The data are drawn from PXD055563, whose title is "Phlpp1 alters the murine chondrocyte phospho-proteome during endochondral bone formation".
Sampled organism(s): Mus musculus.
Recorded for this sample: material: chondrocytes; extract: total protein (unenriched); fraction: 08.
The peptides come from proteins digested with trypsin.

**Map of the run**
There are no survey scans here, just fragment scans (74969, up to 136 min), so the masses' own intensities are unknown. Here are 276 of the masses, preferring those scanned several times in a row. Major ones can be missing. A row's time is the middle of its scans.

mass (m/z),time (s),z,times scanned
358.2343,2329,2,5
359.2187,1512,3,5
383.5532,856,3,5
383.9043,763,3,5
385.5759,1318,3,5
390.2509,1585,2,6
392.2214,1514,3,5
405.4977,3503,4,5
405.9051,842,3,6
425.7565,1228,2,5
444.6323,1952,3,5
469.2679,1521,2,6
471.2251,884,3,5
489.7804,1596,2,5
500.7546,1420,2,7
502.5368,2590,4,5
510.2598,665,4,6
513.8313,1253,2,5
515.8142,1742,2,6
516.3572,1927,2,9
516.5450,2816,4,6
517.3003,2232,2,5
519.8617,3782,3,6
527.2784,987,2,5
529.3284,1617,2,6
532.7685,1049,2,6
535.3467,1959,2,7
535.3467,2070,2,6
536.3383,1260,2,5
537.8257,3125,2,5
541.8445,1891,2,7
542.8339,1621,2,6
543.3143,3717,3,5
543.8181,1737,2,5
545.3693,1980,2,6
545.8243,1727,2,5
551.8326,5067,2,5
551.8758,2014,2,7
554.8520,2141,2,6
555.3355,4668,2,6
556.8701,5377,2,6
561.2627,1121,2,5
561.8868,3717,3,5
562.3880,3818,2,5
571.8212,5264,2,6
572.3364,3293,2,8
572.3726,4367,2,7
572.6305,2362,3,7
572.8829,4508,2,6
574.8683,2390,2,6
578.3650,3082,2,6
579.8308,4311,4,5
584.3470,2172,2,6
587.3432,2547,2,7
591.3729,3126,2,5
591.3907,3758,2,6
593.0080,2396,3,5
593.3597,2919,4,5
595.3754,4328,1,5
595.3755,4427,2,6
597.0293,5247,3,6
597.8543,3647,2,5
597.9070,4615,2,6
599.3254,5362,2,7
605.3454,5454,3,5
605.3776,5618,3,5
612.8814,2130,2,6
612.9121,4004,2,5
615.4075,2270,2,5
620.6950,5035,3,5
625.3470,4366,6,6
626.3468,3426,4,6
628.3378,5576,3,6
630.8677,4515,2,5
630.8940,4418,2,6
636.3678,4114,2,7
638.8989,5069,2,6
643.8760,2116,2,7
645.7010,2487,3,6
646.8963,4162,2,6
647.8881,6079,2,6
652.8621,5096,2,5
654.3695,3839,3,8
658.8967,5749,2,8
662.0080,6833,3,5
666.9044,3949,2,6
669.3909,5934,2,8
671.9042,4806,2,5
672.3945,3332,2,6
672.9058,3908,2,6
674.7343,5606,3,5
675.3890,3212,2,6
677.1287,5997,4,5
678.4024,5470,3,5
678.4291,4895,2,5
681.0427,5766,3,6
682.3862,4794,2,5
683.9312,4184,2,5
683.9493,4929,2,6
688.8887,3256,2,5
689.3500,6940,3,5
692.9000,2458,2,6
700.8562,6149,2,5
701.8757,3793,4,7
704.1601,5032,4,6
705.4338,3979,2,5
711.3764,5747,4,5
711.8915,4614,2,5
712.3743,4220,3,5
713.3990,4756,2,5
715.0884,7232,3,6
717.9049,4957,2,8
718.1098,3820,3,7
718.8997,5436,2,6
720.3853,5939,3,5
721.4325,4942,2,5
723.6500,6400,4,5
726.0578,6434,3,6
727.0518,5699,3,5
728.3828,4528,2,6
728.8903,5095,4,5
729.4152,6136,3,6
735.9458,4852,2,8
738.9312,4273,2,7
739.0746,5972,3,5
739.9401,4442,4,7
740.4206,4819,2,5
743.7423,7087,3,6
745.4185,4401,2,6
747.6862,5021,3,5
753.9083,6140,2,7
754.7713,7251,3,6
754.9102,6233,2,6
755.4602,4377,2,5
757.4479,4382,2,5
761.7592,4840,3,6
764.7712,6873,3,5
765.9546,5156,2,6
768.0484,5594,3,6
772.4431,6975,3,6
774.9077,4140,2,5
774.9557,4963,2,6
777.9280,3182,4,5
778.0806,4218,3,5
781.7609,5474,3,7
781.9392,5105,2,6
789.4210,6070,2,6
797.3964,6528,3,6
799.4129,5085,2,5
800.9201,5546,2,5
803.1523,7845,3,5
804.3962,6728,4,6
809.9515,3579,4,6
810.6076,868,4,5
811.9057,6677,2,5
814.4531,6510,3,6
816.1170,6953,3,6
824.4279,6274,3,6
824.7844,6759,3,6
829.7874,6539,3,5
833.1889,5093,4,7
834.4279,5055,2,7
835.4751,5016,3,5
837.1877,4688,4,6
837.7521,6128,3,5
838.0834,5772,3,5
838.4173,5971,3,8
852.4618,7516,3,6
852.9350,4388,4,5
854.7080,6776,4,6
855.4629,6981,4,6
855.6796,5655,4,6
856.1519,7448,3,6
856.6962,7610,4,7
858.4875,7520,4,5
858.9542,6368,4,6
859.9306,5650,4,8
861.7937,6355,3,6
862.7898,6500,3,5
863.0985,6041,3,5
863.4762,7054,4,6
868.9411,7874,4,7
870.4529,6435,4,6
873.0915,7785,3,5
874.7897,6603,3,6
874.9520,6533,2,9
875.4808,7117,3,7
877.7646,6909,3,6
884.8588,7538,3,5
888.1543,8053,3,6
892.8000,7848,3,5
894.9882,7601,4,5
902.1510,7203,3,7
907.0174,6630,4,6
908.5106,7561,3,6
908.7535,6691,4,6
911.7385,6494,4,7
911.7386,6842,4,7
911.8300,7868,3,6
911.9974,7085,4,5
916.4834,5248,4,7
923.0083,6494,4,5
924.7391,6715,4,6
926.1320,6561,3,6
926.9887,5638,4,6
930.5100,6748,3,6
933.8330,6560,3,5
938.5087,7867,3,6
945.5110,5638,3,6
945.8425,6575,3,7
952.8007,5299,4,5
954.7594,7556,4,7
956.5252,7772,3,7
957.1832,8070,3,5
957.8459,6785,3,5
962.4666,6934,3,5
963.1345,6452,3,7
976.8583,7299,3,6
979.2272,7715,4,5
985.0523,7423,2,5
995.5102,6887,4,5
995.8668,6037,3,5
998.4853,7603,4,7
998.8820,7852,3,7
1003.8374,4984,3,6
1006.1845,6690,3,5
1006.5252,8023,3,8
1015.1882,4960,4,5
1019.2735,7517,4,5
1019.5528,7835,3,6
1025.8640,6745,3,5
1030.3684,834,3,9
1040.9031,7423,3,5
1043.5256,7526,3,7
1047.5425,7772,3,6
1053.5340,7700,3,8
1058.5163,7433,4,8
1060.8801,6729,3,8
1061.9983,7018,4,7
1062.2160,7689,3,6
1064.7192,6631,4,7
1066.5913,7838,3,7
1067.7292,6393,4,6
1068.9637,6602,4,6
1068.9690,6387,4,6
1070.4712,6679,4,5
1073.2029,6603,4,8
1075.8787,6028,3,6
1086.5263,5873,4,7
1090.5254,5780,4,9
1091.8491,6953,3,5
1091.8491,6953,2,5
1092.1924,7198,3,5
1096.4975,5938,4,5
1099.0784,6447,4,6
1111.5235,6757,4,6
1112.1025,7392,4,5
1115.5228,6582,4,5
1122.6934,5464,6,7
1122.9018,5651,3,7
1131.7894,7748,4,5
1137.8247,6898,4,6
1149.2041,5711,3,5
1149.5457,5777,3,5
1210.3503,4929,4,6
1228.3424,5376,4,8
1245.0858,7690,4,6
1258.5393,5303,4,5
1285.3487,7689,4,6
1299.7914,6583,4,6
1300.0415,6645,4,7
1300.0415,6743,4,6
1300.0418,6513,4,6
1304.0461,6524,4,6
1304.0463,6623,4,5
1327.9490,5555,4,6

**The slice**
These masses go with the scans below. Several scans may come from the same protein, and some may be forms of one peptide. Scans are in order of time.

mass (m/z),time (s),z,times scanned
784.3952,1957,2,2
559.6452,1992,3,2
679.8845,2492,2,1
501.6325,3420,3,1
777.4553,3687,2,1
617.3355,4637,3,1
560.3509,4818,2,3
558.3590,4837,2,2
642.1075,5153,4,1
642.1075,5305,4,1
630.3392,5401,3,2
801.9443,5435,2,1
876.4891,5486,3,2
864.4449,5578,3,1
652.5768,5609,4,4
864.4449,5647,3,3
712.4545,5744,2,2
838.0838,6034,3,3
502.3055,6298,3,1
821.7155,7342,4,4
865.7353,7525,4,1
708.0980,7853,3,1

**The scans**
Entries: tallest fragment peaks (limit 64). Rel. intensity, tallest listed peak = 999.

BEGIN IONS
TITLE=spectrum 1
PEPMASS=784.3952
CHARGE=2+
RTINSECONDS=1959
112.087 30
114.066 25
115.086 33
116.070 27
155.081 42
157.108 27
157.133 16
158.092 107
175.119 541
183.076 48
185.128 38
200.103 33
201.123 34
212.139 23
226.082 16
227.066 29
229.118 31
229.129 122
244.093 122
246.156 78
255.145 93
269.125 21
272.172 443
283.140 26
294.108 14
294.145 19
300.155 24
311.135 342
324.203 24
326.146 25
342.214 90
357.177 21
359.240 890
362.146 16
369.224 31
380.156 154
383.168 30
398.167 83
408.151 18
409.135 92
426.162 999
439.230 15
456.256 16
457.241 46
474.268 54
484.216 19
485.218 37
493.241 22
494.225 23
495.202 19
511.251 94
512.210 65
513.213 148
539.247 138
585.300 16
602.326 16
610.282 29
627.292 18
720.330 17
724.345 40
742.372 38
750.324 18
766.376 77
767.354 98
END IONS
Possible peptides: not identified

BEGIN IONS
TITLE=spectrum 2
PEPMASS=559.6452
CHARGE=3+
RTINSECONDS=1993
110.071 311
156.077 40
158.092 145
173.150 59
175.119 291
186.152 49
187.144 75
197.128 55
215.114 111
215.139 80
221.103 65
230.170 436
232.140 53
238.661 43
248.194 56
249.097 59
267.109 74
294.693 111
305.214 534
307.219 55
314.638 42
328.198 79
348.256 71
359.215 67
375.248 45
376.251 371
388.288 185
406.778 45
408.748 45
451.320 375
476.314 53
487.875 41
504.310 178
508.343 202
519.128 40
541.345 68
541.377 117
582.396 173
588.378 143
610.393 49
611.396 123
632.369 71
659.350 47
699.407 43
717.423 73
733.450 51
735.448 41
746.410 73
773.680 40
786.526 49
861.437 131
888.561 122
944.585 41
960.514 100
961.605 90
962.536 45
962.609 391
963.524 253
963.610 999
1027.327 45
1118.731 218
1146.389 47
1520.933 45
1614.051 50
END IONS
Possible peptides: unidentified

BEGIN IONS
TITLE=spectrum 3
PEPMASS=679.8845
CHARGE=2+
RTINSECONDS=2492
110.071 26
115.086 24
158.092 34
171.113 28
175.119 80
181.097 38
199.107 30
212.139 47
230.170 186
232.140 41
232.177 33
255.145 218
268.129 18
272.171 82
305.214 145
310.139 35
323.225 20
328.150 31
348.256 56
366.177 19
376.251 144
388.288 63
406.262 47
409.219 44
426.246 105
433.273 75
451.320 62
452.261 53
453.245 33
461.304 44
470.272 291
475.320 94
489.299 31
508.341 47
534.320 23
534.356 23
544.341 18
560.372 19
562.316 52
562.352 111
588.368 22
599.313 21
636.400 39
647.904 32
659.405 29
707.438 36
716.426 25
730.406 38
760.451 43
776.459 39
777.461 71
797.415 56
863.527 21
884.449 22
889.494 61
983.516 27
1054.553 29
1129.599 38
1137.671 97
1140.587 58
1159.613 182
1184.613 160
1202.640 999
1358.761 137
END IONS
Possible peptides:
1. [TMTpro]-AVSPTEPTPR - 0.99
Protein: GATOR2 complex protein WDR59 (Wdr59, Q8C0M0)
Fragment assignments: y1-17 (158.09) | y1 (175.12) | y2-17 (255.15) | y2 (272.17) | tag ion (305.21) | internal PTE-18 (310.14) | internal PTE (328.15) | a1 (348.26) | b1 (376.25) | y4-18 (452.26) | y4-17 (453.25) | y4 (470.27) | b2 (475.32) | a3 (534.36) | b3-18 (544.34) | b3 (562.35) | y5 (599.31) | b4 (659.41) | b5 (760.45) | y7 (797.42) | y8 (884.45) | b6 (889.49) | y9 (983.52) | parent (1358.76)

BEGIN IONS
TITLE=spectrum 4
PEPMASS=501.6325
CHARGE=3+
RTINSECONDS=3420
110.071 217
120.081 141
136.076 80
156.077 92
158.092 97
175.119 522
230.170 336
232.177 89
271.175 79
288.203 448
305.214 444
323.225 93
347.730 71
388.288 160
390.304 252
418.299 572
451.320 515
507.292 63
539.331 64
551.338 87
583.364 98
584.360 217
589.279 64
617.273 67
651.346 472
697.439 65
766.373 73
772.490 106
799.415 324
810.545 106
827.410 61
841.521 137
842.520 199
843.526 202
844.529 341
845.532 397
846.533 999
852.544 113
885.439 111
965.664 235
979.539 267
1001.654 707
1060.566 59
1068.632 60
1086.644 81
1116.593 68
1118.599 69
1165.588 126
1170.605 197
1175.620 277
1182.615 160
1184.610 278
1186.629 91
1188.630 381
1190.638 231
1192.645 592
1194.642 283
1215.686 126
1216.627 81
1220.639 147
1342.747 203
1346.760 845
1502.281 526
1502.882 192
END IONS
Possible peptides:
1. [TMTpro]-K[TMTpro]DFSELR - 0.90
Protein: Protein FAM50A (Fam50a, Q9WV03)
Fragment assignments: imm. F (120.08) | y1-17 (158.09) | y1 (175.12) | y2-17 (271.18) | y2 (288.20) | tag ion (305.21) | y5 (651.35) | y6 (766.37) | b2 (852.54) | b4-18 (1068.63) | b4 (1086.64) | b5 (1215.69) | parent (1502.88)

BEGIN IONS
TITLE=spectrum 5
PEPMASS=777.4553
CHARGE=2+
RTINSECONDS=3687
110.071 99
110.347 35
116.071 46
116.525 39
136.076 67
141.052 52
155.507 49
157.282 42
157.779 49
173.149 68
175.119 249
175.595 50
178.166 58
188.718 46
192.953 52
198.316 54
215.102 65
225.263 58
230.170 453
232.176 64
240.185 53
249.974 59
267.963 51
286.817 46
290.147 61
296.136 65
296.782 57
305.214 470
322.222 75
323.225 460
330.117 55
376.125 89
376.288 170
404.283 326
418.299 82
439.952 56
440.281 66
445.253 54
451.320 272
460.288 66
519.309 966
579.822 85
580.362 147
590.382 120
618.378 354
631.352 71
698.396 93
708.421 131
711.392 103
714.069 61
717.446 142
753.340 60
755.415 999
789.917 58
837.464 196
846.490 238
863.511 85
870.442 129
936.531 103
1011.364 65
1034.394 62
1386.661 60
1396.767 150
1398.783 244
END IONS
Possible peptides:
1. [TMTpro]-VN[Deamidated]VVEQEK[TMTpro] - 0.99
Protein: Alpha-enolase (Eno1, P17182)
Fragment assignments: tag ion (305.21) | a1 (376.29) | b1 (404.28) | y1 (451.32) | b2 (519.31) | y2 (580.36) | a3 (590.38) | b3 (618.38) | y3 (708.42) | b4 (717.45) | y4 (837.46) | b5 (846.49) | y5 (936.53)

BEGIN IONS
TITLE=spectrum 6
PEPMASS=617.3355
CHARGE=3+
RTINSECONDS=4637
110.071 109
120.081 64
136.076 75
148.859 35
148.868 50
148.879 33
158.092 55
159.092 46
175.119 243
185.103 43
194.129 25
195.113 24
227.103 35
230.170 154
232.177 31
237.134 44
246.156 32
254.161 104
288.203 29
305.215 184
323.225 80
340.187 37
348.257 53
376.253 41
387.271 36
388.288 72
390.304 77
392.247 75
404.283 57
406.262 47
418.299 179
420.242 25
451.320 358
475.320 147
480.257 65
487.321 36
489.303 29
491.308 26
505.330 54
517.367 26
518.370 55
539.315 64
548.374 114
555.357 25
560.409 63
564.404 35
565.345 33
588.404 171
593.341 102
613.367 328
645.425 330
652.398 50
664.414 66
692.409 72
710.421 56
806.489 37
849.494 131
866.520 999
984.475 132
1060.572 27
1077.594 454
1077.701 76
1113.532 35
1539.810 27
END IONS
Possible peptides:
1. [TMTpro]-SFLC[Carbamidomethyl]GDPRPELVR - 0.99
Protein: Solute carrier family 15 member 4 (Slc15a4, Q91W98)
Fragment assignments: imm. F (120.08) | y1-17 (158.09) | y1 (175.12) | tag ion (305.22) | internal PEL (340.19) | y3 (387.27) | b1 (392.25) | internal PRPE (480.26) | b2 (539.32) | internal PRPEL (593.34) | y5 (613.37) | b3 (652.40) | internal PRPELV (692.41) | y7-17 (849.49) | y7 (866.52) | b6 (984.48)

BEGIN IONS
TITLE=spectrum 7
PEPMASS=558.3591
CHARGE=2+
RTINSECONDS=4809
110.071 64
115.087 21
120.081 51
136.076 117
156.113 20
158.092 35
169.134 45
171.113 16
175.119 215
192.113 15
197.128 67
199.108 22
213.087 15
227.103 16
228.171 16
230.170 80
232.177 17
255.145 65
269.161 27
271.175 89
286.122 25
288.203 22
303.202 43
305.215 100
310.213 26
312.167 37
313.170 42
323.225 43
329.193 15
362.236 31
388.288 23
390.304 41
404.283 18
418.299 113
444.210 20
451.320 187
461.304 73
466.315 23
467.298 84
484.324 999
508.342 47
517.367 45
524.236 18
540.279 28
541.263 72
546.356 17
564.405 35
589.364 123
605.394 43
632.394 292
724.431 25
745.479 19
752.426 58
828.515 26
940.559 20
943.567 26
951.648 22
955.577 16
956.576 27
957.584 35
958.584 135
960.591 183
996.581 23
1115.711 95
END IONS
Possible peptides:
1. [TMTpro]-LVDPVLR - 0.90
Protein: Solute carrier family 15 member 4 (Slc15a4, Q91W98)
Fragment assignments: y1-17 (158.09) | internal PV-28 (169.13) | y1 (175.12) | internal PV (197.13) | internal DP (213.09) | y2-17 (271.18) | y2 (288.20) | tag ion (305.22) | internal PVL (310.21) | a1 (390.30) | b1 (418.30) | y4-18 (466.32) | y4-17 (467.30) | y4 (484.32) | b2 (517.37) | b3 (632.39) | b5 (828.52) | parent (1115.71)

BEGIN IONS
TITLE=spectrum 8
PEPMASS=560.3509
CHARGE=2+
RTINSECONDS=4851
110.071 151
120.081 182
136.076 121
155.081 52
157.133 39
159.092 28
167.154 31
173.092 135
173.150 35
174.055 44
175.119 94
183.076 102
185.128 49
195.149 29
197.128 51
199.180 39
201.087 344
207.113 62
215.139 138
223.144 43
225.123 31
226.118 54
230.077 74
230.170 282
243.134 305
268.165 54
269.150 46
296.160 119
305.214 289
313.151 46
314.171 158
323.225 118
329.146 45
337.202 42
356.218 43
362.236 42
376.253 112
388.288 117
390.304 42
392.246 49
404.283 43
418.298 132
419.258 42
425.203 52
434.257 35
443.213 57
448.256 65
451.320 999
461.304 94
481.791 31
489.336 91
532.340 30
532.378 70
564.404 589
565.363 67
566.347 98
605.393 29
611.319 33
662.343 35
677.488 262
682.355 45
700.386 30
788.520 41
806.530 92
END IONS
Possible peptides:
1. EALELLK[TMTpro] - 0.95
Protein: Alpha-enolase (Eno1, P17182) (or a close relative)
Fragment assignments: internal AL-28 (157.13) | a2 (173.09) | b2-18 (183.08) | internal AL (185.13) | b2 (201.09) | internal LE-28 (215.14) | internal LE-18 (225.12) | internal LE (243.13) | b3-18 (296.16) | tag ion (305.21) | b3 (314.17) | internal LEL (356.22) | b4-18 (425.20) | b4 (443.21) | y1 (451.32) | y2 (564.40) | y3 (677.49) | y4-18 (788.52) | y4 (806.53)

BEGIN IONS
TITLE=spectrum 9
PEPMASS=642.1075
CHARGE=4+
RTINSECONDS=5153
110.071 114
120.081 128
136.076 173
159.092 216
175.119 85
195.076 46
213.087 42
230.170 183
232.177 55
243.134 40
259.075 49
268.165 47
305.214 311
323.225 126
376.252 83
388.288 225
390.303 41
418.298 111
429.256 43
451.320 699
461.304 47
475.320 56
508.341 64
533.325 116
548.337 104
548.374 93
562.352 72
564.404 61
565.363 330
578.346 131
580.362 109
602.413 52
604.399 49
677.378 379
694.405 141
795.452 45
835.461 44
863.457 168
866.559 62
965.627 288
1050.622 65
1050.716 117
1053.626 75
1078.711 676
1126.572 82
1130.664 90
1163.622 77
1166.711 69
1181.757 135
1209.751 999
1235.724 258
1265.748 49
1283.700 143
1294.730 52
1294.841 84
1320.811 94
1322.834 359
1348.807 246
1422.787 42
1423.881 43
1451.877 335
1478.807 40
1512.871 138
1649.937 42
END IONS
Possible peptides:
1. [TMTpro]-IDK[TMTpro]LMIEM[Oxidation]DGTENK[TMTpro] - 0.99
Protein: Alpha-enolase (Eno1, P17182)
Fragment assignments: internal IE (243.13) | tag ion (305.21) | a1 (390.30) | b1 (418.30) | y1 (451.32) | b2 (533.33) | y2-17 (548.34) | y2 (565.36) | y3-17 (677.38) | y3 (694.41) | y4 (795.45) | b3 (965.63) | a4 (1050.72) | b4 (1078.71) | a5 (1181.76) | b5 (1209.75) | a6 (1294.84) | b6 (1322.83) | a7 (1423.88) | b7 (1451.88) | b9-64 (1649.94)

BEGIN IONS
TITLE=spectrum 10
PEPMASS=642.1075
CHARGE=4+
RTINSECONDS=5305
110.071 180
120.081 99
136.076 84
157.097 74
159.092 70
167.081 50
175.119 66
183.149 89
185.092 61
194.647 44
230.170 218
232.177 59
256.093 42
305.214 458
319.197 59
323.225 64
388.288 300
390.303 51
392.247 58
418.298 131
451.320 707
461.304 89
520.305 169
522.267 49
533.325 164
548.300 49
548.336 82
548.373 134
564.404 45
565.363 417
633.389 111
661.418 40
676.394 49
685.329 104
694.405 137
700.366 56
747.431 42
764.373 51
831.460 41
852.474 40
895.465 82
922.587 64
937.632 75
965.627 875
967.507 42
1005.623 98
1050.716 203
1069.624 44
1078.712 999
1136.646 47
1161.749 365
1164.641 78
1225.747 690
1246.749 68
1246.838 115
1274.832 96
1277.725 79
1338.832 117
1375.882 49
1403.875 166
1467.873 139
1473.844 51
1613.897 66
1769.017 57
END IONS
Same precursor as scan 9, but 3 min later. A modification may sit on another residue here, which would move the fragments between the two sites. The peaks in common include scan 9's b1, b2, b3, b4, y1, y2 and y3.
Possible peptides:
1. [TMTpro]-IDK[TMTpro]LM[Oxidation]IEMDGTENK[TMTpro] - 0.99
Protein: Alpha-enolase (Eno1, P17182)
Fragment assignments: tag ion (305.21) | a1 (390.30) | b1 (418.30) | y1 (451.32) | b2 (533.33) | y2-17 (548.34) | y2 (565.36) | internal DK[TMTpro]L (661.42) | y3-18 (676.39) | y3 (694.41) | y5 (852.47) | a3 (937.63) | b3 (965.63) | y6 (967.51) | a4 (1050.72) | b4 (1078.71) | b5-64 (1161.75) | b5 (1225.75) | b6-64 (1274.83) | b6 (1338.83) | b7-64 (1403.88) | b7 (1467.87)

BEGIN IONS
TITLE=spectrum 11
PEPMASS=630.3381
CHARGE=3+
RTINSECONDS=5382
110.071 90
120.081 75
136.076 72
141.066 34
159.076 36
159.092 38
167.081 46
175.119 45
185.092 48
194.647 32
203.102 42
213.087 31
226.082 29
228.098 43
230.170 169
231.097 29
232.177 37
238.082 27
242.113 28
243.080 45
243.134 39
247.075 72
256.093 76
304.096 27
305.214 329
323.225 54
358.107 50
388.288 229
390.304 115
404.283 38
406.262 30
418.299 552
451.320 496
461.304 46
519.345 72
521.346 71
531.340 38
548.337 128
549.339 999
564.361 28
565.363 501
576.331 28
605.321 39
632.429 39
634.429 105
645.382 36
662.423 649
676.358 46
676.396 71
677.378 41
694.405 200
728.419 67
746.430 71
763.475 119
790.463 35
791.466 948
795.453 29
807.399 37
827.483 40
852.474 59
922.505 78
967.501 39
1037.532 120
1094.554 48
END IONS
Compared with scan 9, this peptide measures about 676.41 Da lighter. Recurring here: scan 9's b1, y1, y2, y3 and y4.
Possible peptides:
1. [TMTpro]-LMIEMDGTENK[TMTpro] - 0.99
Protein: Alpha-enolase (Eno1, P17182)
Fragment assignments: internal GT-18 (141.07) | internal GT (159.08) | internal TE-28 (203.10) | internal TE-18 (213.09) | internal TE (231.10) | internal IE (243.13) | internal MD (247.08) | internal MDG (304.10) | tag ion (305.21) | a1 (390.30) | b1 (418.30) | y1 (451.32) | a2 (521.35) | y2-17 (548.34) | b2 (549.34) | y2 (565.36) | a3 (634.43) | b3 (662.42) | y3-18 (676.40) | y3-17 (677.38) | y3 (694.41) | a4 (763.48) | b4 (791.47) | y4 (795.45) | y5 (852.47) | b5 (922.51) | y6 (967.50) | b6 (1037.53) | b7 (1094.55)

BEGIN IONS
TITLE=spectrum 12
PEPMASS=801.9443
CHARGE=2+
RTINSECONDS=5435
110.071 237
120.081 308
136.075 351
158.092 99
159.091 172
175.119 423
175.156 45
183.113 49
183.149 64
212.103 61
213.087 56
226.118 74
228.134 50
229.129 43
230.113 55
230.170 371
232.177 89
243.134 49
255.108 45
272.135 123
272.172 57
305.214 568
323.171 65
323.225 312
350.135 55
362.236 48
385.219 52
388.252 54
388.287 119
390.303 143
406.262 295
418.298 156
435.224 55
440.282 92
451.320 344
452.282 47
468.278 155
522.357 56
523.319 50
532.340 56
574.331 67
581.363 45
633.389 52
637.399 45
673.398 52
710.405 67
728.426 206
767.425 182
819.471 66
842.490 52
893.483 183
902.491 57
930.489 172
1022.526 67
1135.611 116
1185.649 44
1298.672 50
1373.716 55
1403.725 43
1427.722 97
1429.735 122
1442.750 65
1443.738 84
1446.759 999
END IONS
Possible peptides:
1. [TMTpro]-YLEGYVATLNR - 0.99
Protein: cGMP-dependent protein kinase 2 (Prkg2, Q61410)
Fragment assignments: imm. Y (136.08) | y1-17 (158.09) | y1 (175.12) | y2-17 (272.14) | tag ion (305.21) | internal EGY (350.14) | y3-17 (385.22) | internal YVAT (435.22) | a1 (440.28) | b1 (468.28) | y5 (574.33) | b2 (581.36) | y6 (673.40) | b3 (710.41) | b4 (767.43) | y8 (893.48) | a5 (902.49) | b5 (930.49) | y9 (1022.53) | y10 (1135.61)

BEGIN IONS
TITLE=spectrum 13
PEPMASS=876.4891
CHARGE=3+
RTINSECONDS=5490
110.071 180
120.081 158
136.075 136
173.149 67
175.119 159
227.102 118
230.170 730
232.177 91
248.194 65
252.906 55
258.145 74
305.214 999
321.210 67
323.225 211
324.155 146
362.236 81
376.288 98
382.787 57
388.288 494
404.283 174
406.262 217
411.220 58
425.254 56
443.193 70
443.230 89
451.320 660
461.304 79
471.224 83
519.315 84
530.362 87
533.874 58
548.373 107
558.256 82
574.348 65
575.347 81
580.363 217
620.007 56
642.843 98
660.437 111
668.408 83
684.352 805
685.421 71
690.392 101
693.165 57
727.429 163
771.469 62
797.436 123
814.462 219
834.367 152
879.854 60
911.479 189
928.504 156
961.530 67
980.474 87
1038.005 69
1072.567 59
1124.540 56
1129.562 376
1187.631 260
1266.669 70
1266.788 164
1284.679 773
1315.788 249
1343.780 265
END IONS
Possible peptides:
1. [TMTpro]-TYDLNK[TMTpro]PPEFSFEK[TMTpro] - 0.99
Protein: cGMP-dependent protein kinase 2 (Prkg2, Q61410)
Fragment assignments: imm. F (120.08) | imm. Y (136.08) | tag ion (305.21) | internal PPE (324.16) | b1 (406.26) | y1 (451.32) | internal PPEF (471.22) | internal PPEFS (558.26) | y2 (580.36) | y8^2 (642.84) | internal LNK[TMTpro] (660.44) | b3 (684.35) | y3 (727.43) | b4 (797.44) | y4 (814.46) | b5 (911.48) | y5 (961.53) | y6-18 (1072.57) | y7 (1187.63) | y8-18 (1266.67) | y8 (1284.68) | a6 (1315.79) | b6 (1343.78)

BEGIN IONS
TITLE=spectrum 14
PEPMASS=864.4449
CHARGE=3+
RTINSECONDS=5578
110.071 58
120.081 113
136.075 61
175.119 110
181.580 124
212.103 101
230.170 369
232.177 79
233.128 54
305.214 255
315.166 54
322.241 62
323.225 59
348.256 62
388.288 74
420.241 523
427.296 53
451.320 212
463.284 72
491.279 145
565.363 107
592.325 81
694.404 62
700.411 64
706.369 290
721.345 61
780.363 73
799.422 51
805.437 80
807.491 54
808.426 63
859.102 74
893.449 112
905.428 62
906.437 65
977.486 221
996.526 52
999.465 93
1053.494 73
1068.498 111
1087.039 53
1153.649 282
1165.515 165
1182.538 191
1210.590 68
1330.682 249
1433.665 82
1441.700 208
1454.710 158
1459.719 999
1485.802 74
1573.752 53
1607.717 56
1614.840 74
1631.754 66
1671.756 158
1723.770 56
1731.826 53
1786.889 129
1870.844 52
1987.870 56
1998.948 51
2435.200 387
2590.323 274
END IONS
Possible peptides: unknown

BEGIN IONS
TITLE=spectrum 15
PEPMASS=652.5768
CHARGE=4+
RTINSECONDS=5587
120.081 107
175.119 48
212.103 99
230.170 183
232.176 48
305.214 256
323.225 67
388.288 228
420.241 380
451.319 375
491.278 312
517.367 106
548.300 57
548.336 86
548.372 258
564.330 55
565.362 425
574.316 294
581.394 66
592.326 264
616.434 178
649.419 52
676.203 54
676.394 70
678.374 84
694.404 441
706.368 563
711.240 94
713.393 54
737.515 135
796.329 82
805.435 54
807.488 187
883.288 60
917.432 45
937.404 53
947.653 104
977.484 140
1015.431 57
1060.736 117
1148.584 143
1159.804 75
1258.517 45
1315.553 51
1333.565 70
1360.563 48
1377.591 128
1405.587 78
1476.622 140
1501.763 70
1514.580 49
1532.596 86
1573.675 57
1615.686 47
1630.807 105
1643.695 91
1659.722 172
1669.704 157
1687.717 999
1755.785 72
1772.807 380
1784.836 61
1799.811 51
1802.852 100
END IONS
Possible peptides:
1. [TMTpro]-DATNVGDEGGFAPNILENK[TMTpro], carrying a calcium ion in place of two protons (+37.947 Da) at an undetermined site - 0.90
Protein: Alpha-enolase (Eno1, P17182)
Fragment assignments: imm. F (120.08) | internal PN (212.10) | tag ion (305.21) | b1 (420.24) | y1 (451.32) | b2 (491.28) | y2-17 (548.34) | a3 (564.33) | y2 (565.36) | b3-18 (574.32) | b3 (592.33) | y3-18 (676.39) | a4 (678.37) | y3 (694.40) | b4 (706.37) | b5 (805.44) | y4 (807.49) | b7 (977.48) | b10 (1258.52) | a11 (1377.59) | b11 (1405.59) | b12 (1476.62) | b13 (1573.68) | y12 (1630.81) | a14 (1659.72) | b14-18 (1669.70) | b14 (1687.72) | y14-18 (1784.84) | y14 (1802.85)

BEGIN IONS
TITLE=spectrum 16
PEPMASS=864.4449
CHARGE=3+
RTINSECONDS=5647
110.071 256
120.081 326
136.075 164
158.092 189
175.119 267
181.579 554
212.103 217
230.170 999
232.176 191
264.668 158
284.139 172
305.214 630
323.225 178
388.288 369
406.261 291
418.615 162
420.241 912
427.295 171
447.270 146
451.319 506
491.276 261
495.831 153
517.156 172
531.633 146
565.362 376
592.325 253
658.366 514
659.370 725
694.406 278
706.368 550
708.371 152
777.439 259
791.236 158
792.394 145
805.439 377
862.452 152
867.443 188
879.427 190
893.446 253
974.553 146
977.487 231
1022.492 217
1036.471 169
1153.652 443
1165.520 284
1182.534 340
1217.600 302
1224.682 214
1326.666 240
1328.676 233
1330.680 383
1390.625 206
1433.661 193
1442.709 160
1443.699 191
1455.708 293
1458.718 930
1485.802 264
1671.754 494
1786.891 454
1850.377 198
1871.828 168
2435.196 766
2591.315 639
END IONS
Possible peptides: no confident match

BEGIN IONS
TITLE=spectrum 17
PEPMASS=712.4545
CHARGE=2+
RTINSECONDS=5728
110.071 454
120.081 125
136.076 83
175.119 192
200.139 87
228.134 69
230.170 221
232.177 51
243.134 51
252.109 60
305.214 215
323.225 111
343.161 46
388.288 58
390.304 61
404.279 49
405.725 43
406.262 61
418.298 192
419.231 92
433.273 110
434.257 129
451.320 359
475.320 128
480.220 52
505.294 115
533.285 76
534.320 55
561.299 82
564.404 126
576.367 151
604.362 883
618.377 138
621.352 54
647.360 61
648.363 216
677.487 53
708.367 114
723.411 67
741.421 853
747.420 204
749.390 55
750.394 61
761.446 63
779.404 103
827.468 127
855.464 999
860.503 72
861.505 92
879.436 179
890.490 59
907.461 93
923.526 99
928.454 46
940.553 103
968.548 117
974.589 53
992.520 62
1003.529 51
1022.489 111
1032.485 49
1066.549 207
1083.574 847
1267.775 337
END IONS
Compared with scan 8, this peptide measures about 304.21 Da heavier. Recurring here: scan 8's y1, y2 and y3. Moved by the same mass: scan 8's b2 to 505.29, b3 to 618.38, b4 to 747.42.
Possible peptides:
1. [TMTpro]-EALELLK[TMTpro] - 0.80
Protein: Alpha-enolase (Eno1, P17182) (or a close relative), if the peptide is right
Fragment assignments: tag ion (305.21) | a1 (406.26) | b1 (434.26) | y1 (451.32) | b2 (505.29) | y2 (564.40) | b3 (618.38) | y3 (677.49) | b4 (747.42) | b5 (860.50)

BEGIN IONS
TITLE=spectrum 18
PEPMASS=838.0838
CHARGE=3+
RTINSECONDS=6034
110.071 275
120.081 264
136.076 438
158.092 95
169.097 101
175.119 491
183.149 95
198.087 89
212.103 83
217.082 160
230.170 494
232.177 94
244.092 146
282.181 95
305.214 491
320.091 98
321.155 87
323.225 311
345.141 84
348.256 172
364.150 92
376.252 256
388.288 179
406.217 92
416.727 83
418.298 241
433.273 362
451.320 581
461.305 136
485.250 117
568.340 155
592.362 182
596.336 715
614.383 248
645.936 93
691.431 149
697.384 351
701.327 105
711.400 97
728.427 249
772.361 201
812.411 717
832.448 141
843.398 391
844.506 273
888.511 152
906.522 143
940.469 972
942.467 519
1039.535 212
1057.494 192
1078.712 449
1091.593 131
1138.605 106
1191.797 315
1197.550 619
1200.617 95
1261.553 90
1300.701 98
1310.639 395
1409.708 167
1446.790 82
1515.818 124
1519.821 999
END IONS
Possible peptides:
1. [TMTpro]-AGYTDQVVIGM[Oxidation]DVAASEFYR - 0.99
Protein: Alpha-enolase (Eno1, P17182)
Fragment assignments: imm. F (120.08) | imm. Y (136.08) | y1-17 (158.09) | y1 (175.12) | internal TD (217.08) | internal DQ (244.09) | tag ion (305.21) | internal GM[Oxidation]D (320.09) | y2-17 (321.16) | internal TDQ (345.14) | a1 (348.26) | internal SEF (364.15) | b1 (376.25) | b2 (433.27) | y3 (485.25) | a3 (568.34) | b3 (596.34) | b4 (697.38) | y5 (701.33) | y6 (772.36) | b5 (812.41) | y7 (843.40) | b6 (940.47) | y8 (942.47) | b7 (1039.54) | y9 (1057.49) | b8 (1138.61) | y11-64 (1197.55) | y11 (1261.55) | y12-64 (1310.64) | y13-64 (1409.71)

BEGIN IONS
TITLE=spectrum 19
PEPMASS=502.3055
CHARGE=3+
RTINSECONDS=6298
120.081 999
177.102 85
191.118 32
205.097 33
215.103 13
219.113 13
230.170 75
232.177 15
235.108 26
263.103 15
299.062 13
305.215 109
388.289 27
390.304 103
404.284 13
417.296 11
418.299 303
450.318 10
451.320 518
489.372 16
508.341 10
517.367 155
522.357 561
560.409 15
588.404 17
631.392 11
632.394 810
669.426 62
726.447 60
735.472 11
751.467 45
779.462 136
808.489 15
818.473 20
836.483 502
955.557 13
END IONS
Possible peptides:
1. [TMTpro]-LVDFGFAK[TMTpro] - 0.99
Protein: cGMP-dependent protein kinase 2 (Prkg2, Q61410) (or a close relative)
Fragment assignments: imm. F (120.08) | internal FG-28 (177.10) | internal FA-28 (191.12) | internal FG (205.10) | internal VD (215.10) | internal FA (219.11) | internal DF-28 (235.11) | internal DF (263.10) | tag ion (305.22) | a1 (390.30) | b1 (418.30) | y1 (451.32) | a2 (489.37) | b2 (517.37) | y2 (522.36) | b3 (632.39) | y3 (669.43) | y4 (726.45) | a4 (751.47) | b4 (779.46) | a5 (808.49) | b5-18 (818.47) | b5 (836.48)

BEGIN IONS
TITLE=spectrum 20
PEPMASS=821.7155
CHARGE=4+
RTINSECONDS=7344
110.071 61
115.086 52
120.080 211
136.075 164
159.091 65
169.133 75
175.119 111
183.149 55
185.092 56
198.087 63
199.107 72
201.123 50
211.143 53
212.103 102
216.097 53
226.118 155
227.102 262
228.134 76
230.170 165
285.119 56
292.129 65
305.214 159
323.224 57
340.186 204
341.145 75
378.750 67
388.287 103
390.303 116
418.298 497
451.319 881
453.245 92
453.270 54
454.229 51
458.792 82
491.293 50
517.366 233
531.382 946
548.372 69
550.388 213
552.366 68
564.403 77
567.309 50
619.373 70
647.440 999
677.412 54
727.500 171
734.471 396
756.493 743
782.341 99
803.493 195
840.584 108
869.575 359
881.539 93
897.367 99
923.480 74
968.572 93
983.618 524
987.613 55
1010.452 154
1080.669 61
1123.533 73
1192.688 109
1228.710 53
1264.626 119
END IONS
Possible peptides:
1. [TMTpro]-ILPQINPELLYQTSVSSQSFSPVK[TMTpro] - 0.99
Protein: MORC family CW-type zinc finger protein 3 (Morc3, F7BJB9)
Fragment assignments: imm. F (120.08) | imm. Y (136.08) | internal LP-28 (183.15) | internal SP (185.09) | internal SQ-18 (198.09) | internal PE-28 (199.11) | internal LP (211.14) | internal NP (212.10) | internal SQ (216.10) | internal PQ (226.12) | internal PE (227.10) | internal IN (228.13) | internal YQ (292.13) | tag ion (305.21) | internal PEL (340.19) | internal NPE (341.15) | a1 (390.30) | b1 (418.30) | y1 (451.32) | internal PQIN (453.25) | internal PELL (453.27) | internal INPE (454.23) | b2 (531.38) | y2 (550.39) | y3 (647.44) | y4 (734.47) | b4 (756.49) | b5 (869.58) | y5 (881.54) | y6 (968.57) | b6 (983.62) | b7 (1080.67) | b8-17 (1192.69)
Probable second peptide in the scan: [TMTpro]-LVPLLDTGDIIIDGGNSEYR, 3+, precursor 822.11. Ions: y1 (175.12) | b2 (517.37) | b4 (727.50) | y7 (782.34) | b5 (840.58) | y8 (897.37) | y9 (1010.45) | y10 (1123.53) | b9 (1228.71)

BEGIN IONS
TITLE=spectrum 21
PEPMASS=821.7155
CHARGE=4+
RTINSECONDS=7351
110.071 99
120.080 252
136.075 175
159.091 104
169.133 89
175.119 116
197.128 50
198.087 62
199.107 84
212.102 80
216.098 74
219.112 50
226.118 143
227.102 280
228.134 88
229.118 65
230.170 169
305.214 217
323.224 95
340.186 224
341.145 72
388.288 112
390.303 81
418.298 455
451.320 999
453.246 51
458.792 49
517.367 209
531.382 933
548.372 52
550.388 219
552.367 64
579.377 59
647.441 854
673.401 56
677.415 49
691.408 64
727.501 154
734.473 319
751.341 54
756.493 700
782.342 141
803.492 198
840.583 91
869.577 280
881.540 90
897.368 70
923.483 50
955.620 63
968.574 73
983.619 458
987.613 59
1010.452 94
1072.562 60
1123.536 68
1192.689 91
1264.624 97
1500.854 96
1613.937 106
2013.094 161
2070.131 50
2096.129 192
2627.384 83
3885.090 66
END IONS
Same precursor as scan 20 and at about the same time. The peaks in common include that scan's b5, b6, y1, y2, y3, y4, y5 and y6.
Possible peptides:
1. [TMTpro]-ILPQINPELLYQTSVSSQSFSPVK[TMTpro] - 0.90
Protein: MORC family CW-type zinc finger protein 3 (Morc3, F7BJB9)
Fragment assignments: imm. F (120.08) | imm. Y (136.08) | internal PV-28 (169.13) | internal PV (197.13) | internal SQ-18 (198.09) | internal PE-28 (199.11) | internal NP (212.10) | internal SQ (216.10) | internal PQ (226.12) | internal PE (227.10) | internal IN (228.13) | tag ion (305.21) | internal PEL (340.19) | internal NPE (341.15) | a1 (390.30) | b1 (418.30) | y1 (451.32) | internal PQIN (453.25) | b2 (531.38) | y2 (550.39) | y3 (647.44) | y4 (734.47) | b4 (756.49) | b5 (869.58) | y5 (881.54) | y6 (968.57) | b6 (983.62) | b8-17 (1192.69)
Probable second peptide in the scan: [TMTpro]-LVPLLDTGDIIIDGGNSEYR, 3+, precursor 822.11. Ions: y1 (175.12) | b2 (517.37) | b4 (727.50) | y7 (782.34) | b5 (840.58) | y8 (897.37) | b6 (955.62) | y9 (1010.45) | y10 (1123.54)

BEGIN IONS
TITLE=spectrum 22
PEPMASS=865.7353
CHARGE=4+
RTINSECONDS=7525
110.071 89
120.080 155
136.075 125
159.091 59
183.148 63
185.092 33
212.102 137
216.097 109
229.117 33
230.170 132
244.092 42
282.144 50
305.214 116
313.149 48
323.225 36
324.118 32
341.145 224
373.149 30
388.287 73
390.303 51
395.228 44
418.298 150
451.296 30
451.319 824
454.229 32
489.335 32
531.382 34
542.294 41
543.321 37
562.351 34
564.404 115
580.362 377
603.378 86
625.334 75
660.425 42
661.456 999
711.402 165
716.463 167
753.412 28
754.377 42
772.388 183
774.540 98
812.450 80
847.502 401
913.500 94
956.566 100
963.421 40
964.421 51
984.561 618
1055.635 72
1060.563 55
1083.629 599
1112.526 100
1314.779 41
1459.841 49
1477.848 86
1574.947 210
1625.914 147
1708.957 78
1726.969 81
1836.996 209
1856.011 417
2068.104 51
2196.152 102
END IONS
Possible peptides:
1. [TMTpro]-IANLMHVPPSLFTEPNEISQYLPIK[TMTpro] - 0.99
Protein: TIP41-like protein (Tiprl, Q8BH58)
Fragment assignments: imm. H (110.07) | imm. F (120.08) | imm. Y (136.08) | internal PS (185.09) | internal PN (212.10) | internal SQ (216.10) | internal NE (244.09) | internal PPS (282.14) | tag ion (305.21) | internal EPN (341.15) | a1 (390.30) | internal PPSL (395.23) | b1 (418.30) | y1 (451.32) | internal PNEI (454.23) | b2 (489.34) | internal PPSLF (542.29) | y2 (564.40) | b3 (603.38) | y3 (661.46) | b4 (716.46) | y4 (774.54) | b5 (847.50) | a6 (956.57) | b6 (984.56) | a7 (1055.64) | b7 (1083.63) | b11-18 (1459.84) | b11 (1477.85) | b14-18 (1837.00)

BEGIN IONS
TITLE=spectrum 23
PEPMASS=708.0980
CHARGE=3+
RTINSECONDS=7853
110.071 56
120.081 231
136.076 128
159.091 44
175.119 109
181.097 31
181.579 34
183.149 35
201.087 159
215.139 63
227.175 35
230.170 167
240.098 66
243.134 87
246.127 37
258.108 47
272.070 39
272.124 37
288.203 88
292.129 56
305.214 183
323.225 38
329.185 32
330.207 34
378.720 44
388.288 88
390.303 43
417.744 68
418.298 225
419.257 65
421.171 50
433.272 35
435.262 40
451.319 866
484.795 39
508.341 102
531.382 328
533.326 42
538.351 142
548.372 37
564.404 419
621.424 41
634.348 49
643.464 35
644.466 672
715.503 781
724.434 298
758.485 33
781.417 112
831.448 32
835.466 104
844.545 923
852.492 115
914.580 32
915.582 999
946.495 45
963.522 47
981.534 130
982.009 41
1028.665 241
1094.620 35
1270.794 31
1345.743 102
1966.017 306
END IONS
Possible peptides:
1. [TMTpro]-LLLAEALLEQC[Carbamidomethyl]LK[TMTpro] - 0.99
Protein: Tetratricopeptide repeat protein 7A (Ttc7a, Q8BGB2)
Fragment assignments: internal AE (201.09) | internal LE-28 (215.14) | internal LL (227.18) | internal EQ-18 (240.10) | internal LE (243.13) | internal EQ (258.11) | internal AEA (272.12) | tag ion (305.21) | a1 (390.30) | b1 (418.30) | y1 (451.32) | b2 (531.38) | y2 (564.40) | b3 (644.47) | b4 (715.50) | y3 (724.43) | y4-17 (835.47) | b5 (844.55) | y4 (852.49) | b6 (915.58) | y5-18 (963.52) | y5 (981.53) | b7 (1028.67) | y6 (1094.62) | b9 (1270.79)

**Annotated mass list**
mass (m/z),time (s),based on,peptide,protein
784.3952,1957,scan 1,unknown,-
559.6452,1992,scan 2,unknown,-
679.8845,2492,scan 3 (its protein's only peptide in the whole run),[TMTpro]-AVSPTEPTPR,Wdr59 (rests on one peptide)
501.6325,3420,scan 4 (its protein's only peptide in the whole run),[TMTpro]-K[TMTpro]DFSELR,Fam50a (rests on one peptide)
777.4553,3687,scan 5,[TMTpro]-VN[Deamidated]VVEQEK[TMTpro],Eno1
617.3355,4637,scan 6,[TMTpro]-SFLC[Carbamidomethyl]GDPRPELVR,Slc15a4
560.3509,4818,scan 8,EALELLK[TMTpro],Eno1 (or a close relative)
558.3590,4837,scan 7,[TMTpro]-LVDPVLR,Slc15a4
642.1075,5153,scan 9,[TMTpro]-IDK[TMTpro]LMIEM[Oxidation]DGTENK[TMTpro],Eno1
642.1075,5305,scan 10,[TMTpro]-IDK[TMTpro]LM[Oxidation]IEMDGTENK[TMTpro],Eno1
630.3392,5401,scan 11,[TMTpro]-LMIEMDGTENK[TMTpro],Eno1
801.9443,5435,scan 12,[TMTpro]-YLEGYVATLNR,Prkg2
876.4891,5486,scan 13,[TMTpro]-TYDLNK[TMTpro]PPEFSFEK[TMTpro],Prkg2
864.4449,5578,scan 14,unknown,-
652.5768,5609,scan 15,"[TMTpro]-DATNVGDEGGFAPNILENK[TMTpro] and a calcium ion in place of two protons (+37.947 Da), position not fixed by the fragments",Eno1
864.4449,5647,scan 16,unknown,-
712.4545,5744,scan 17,[TMTpro]-EALELLK[TMTpro] (uncertain),"Eno1 (or a close relative), if the peptide is right"
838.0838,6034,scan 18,[TMTpro]-AGYTDQVVIGM[Oxidation]DVAASEFYR,Eno1
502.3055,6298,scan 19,[TMTpro]-LVDFGFAK[TMTpro],Prkg2 (or a close relative)
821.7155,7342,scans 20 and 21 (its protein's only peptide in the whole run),[TMTpro]-ILPQINPELLYQTSVSSQSFSPVK[TMTpro],Morc3 (rests on one peptide)
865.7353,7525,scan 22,[TMTpro]-IANLMHVPPSLFTEPNEISQYLPIK[TMTpro],Tiprl
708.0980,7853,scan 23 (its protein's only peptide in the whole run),[TMTpro]-LLLAEALLEQC[Carbamidomethyl]LK[TMTpro],Ttc7a (rests on one peptide)

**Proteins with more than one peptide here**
- Scans 5, 8, 9, 10, 11, 15 and 18: 6 peptides of Alpha-enolase (Eno1, P17182). These scans cover residues 82-103, 203-228 and 234-253 of its 434 residues. 1 of the peptides could also come from a close relative. Scan 17 may belong here too.
- Scans 6 and 7: 2 peptides of Solute carrier family 15 member 4 (Slc15a4, Q91W98). These scans cover residues 123-135 and 388-394 of its 574 residues.
- Scans 12, 13 and 19: 3 peptides of cGMP-dependent protein kinase 2 (Prkg2, Q61410). These scans cover residues 133-146, 400-410 and 592-599 of its 762 residues. 1 of the peptides could also come from a close relative.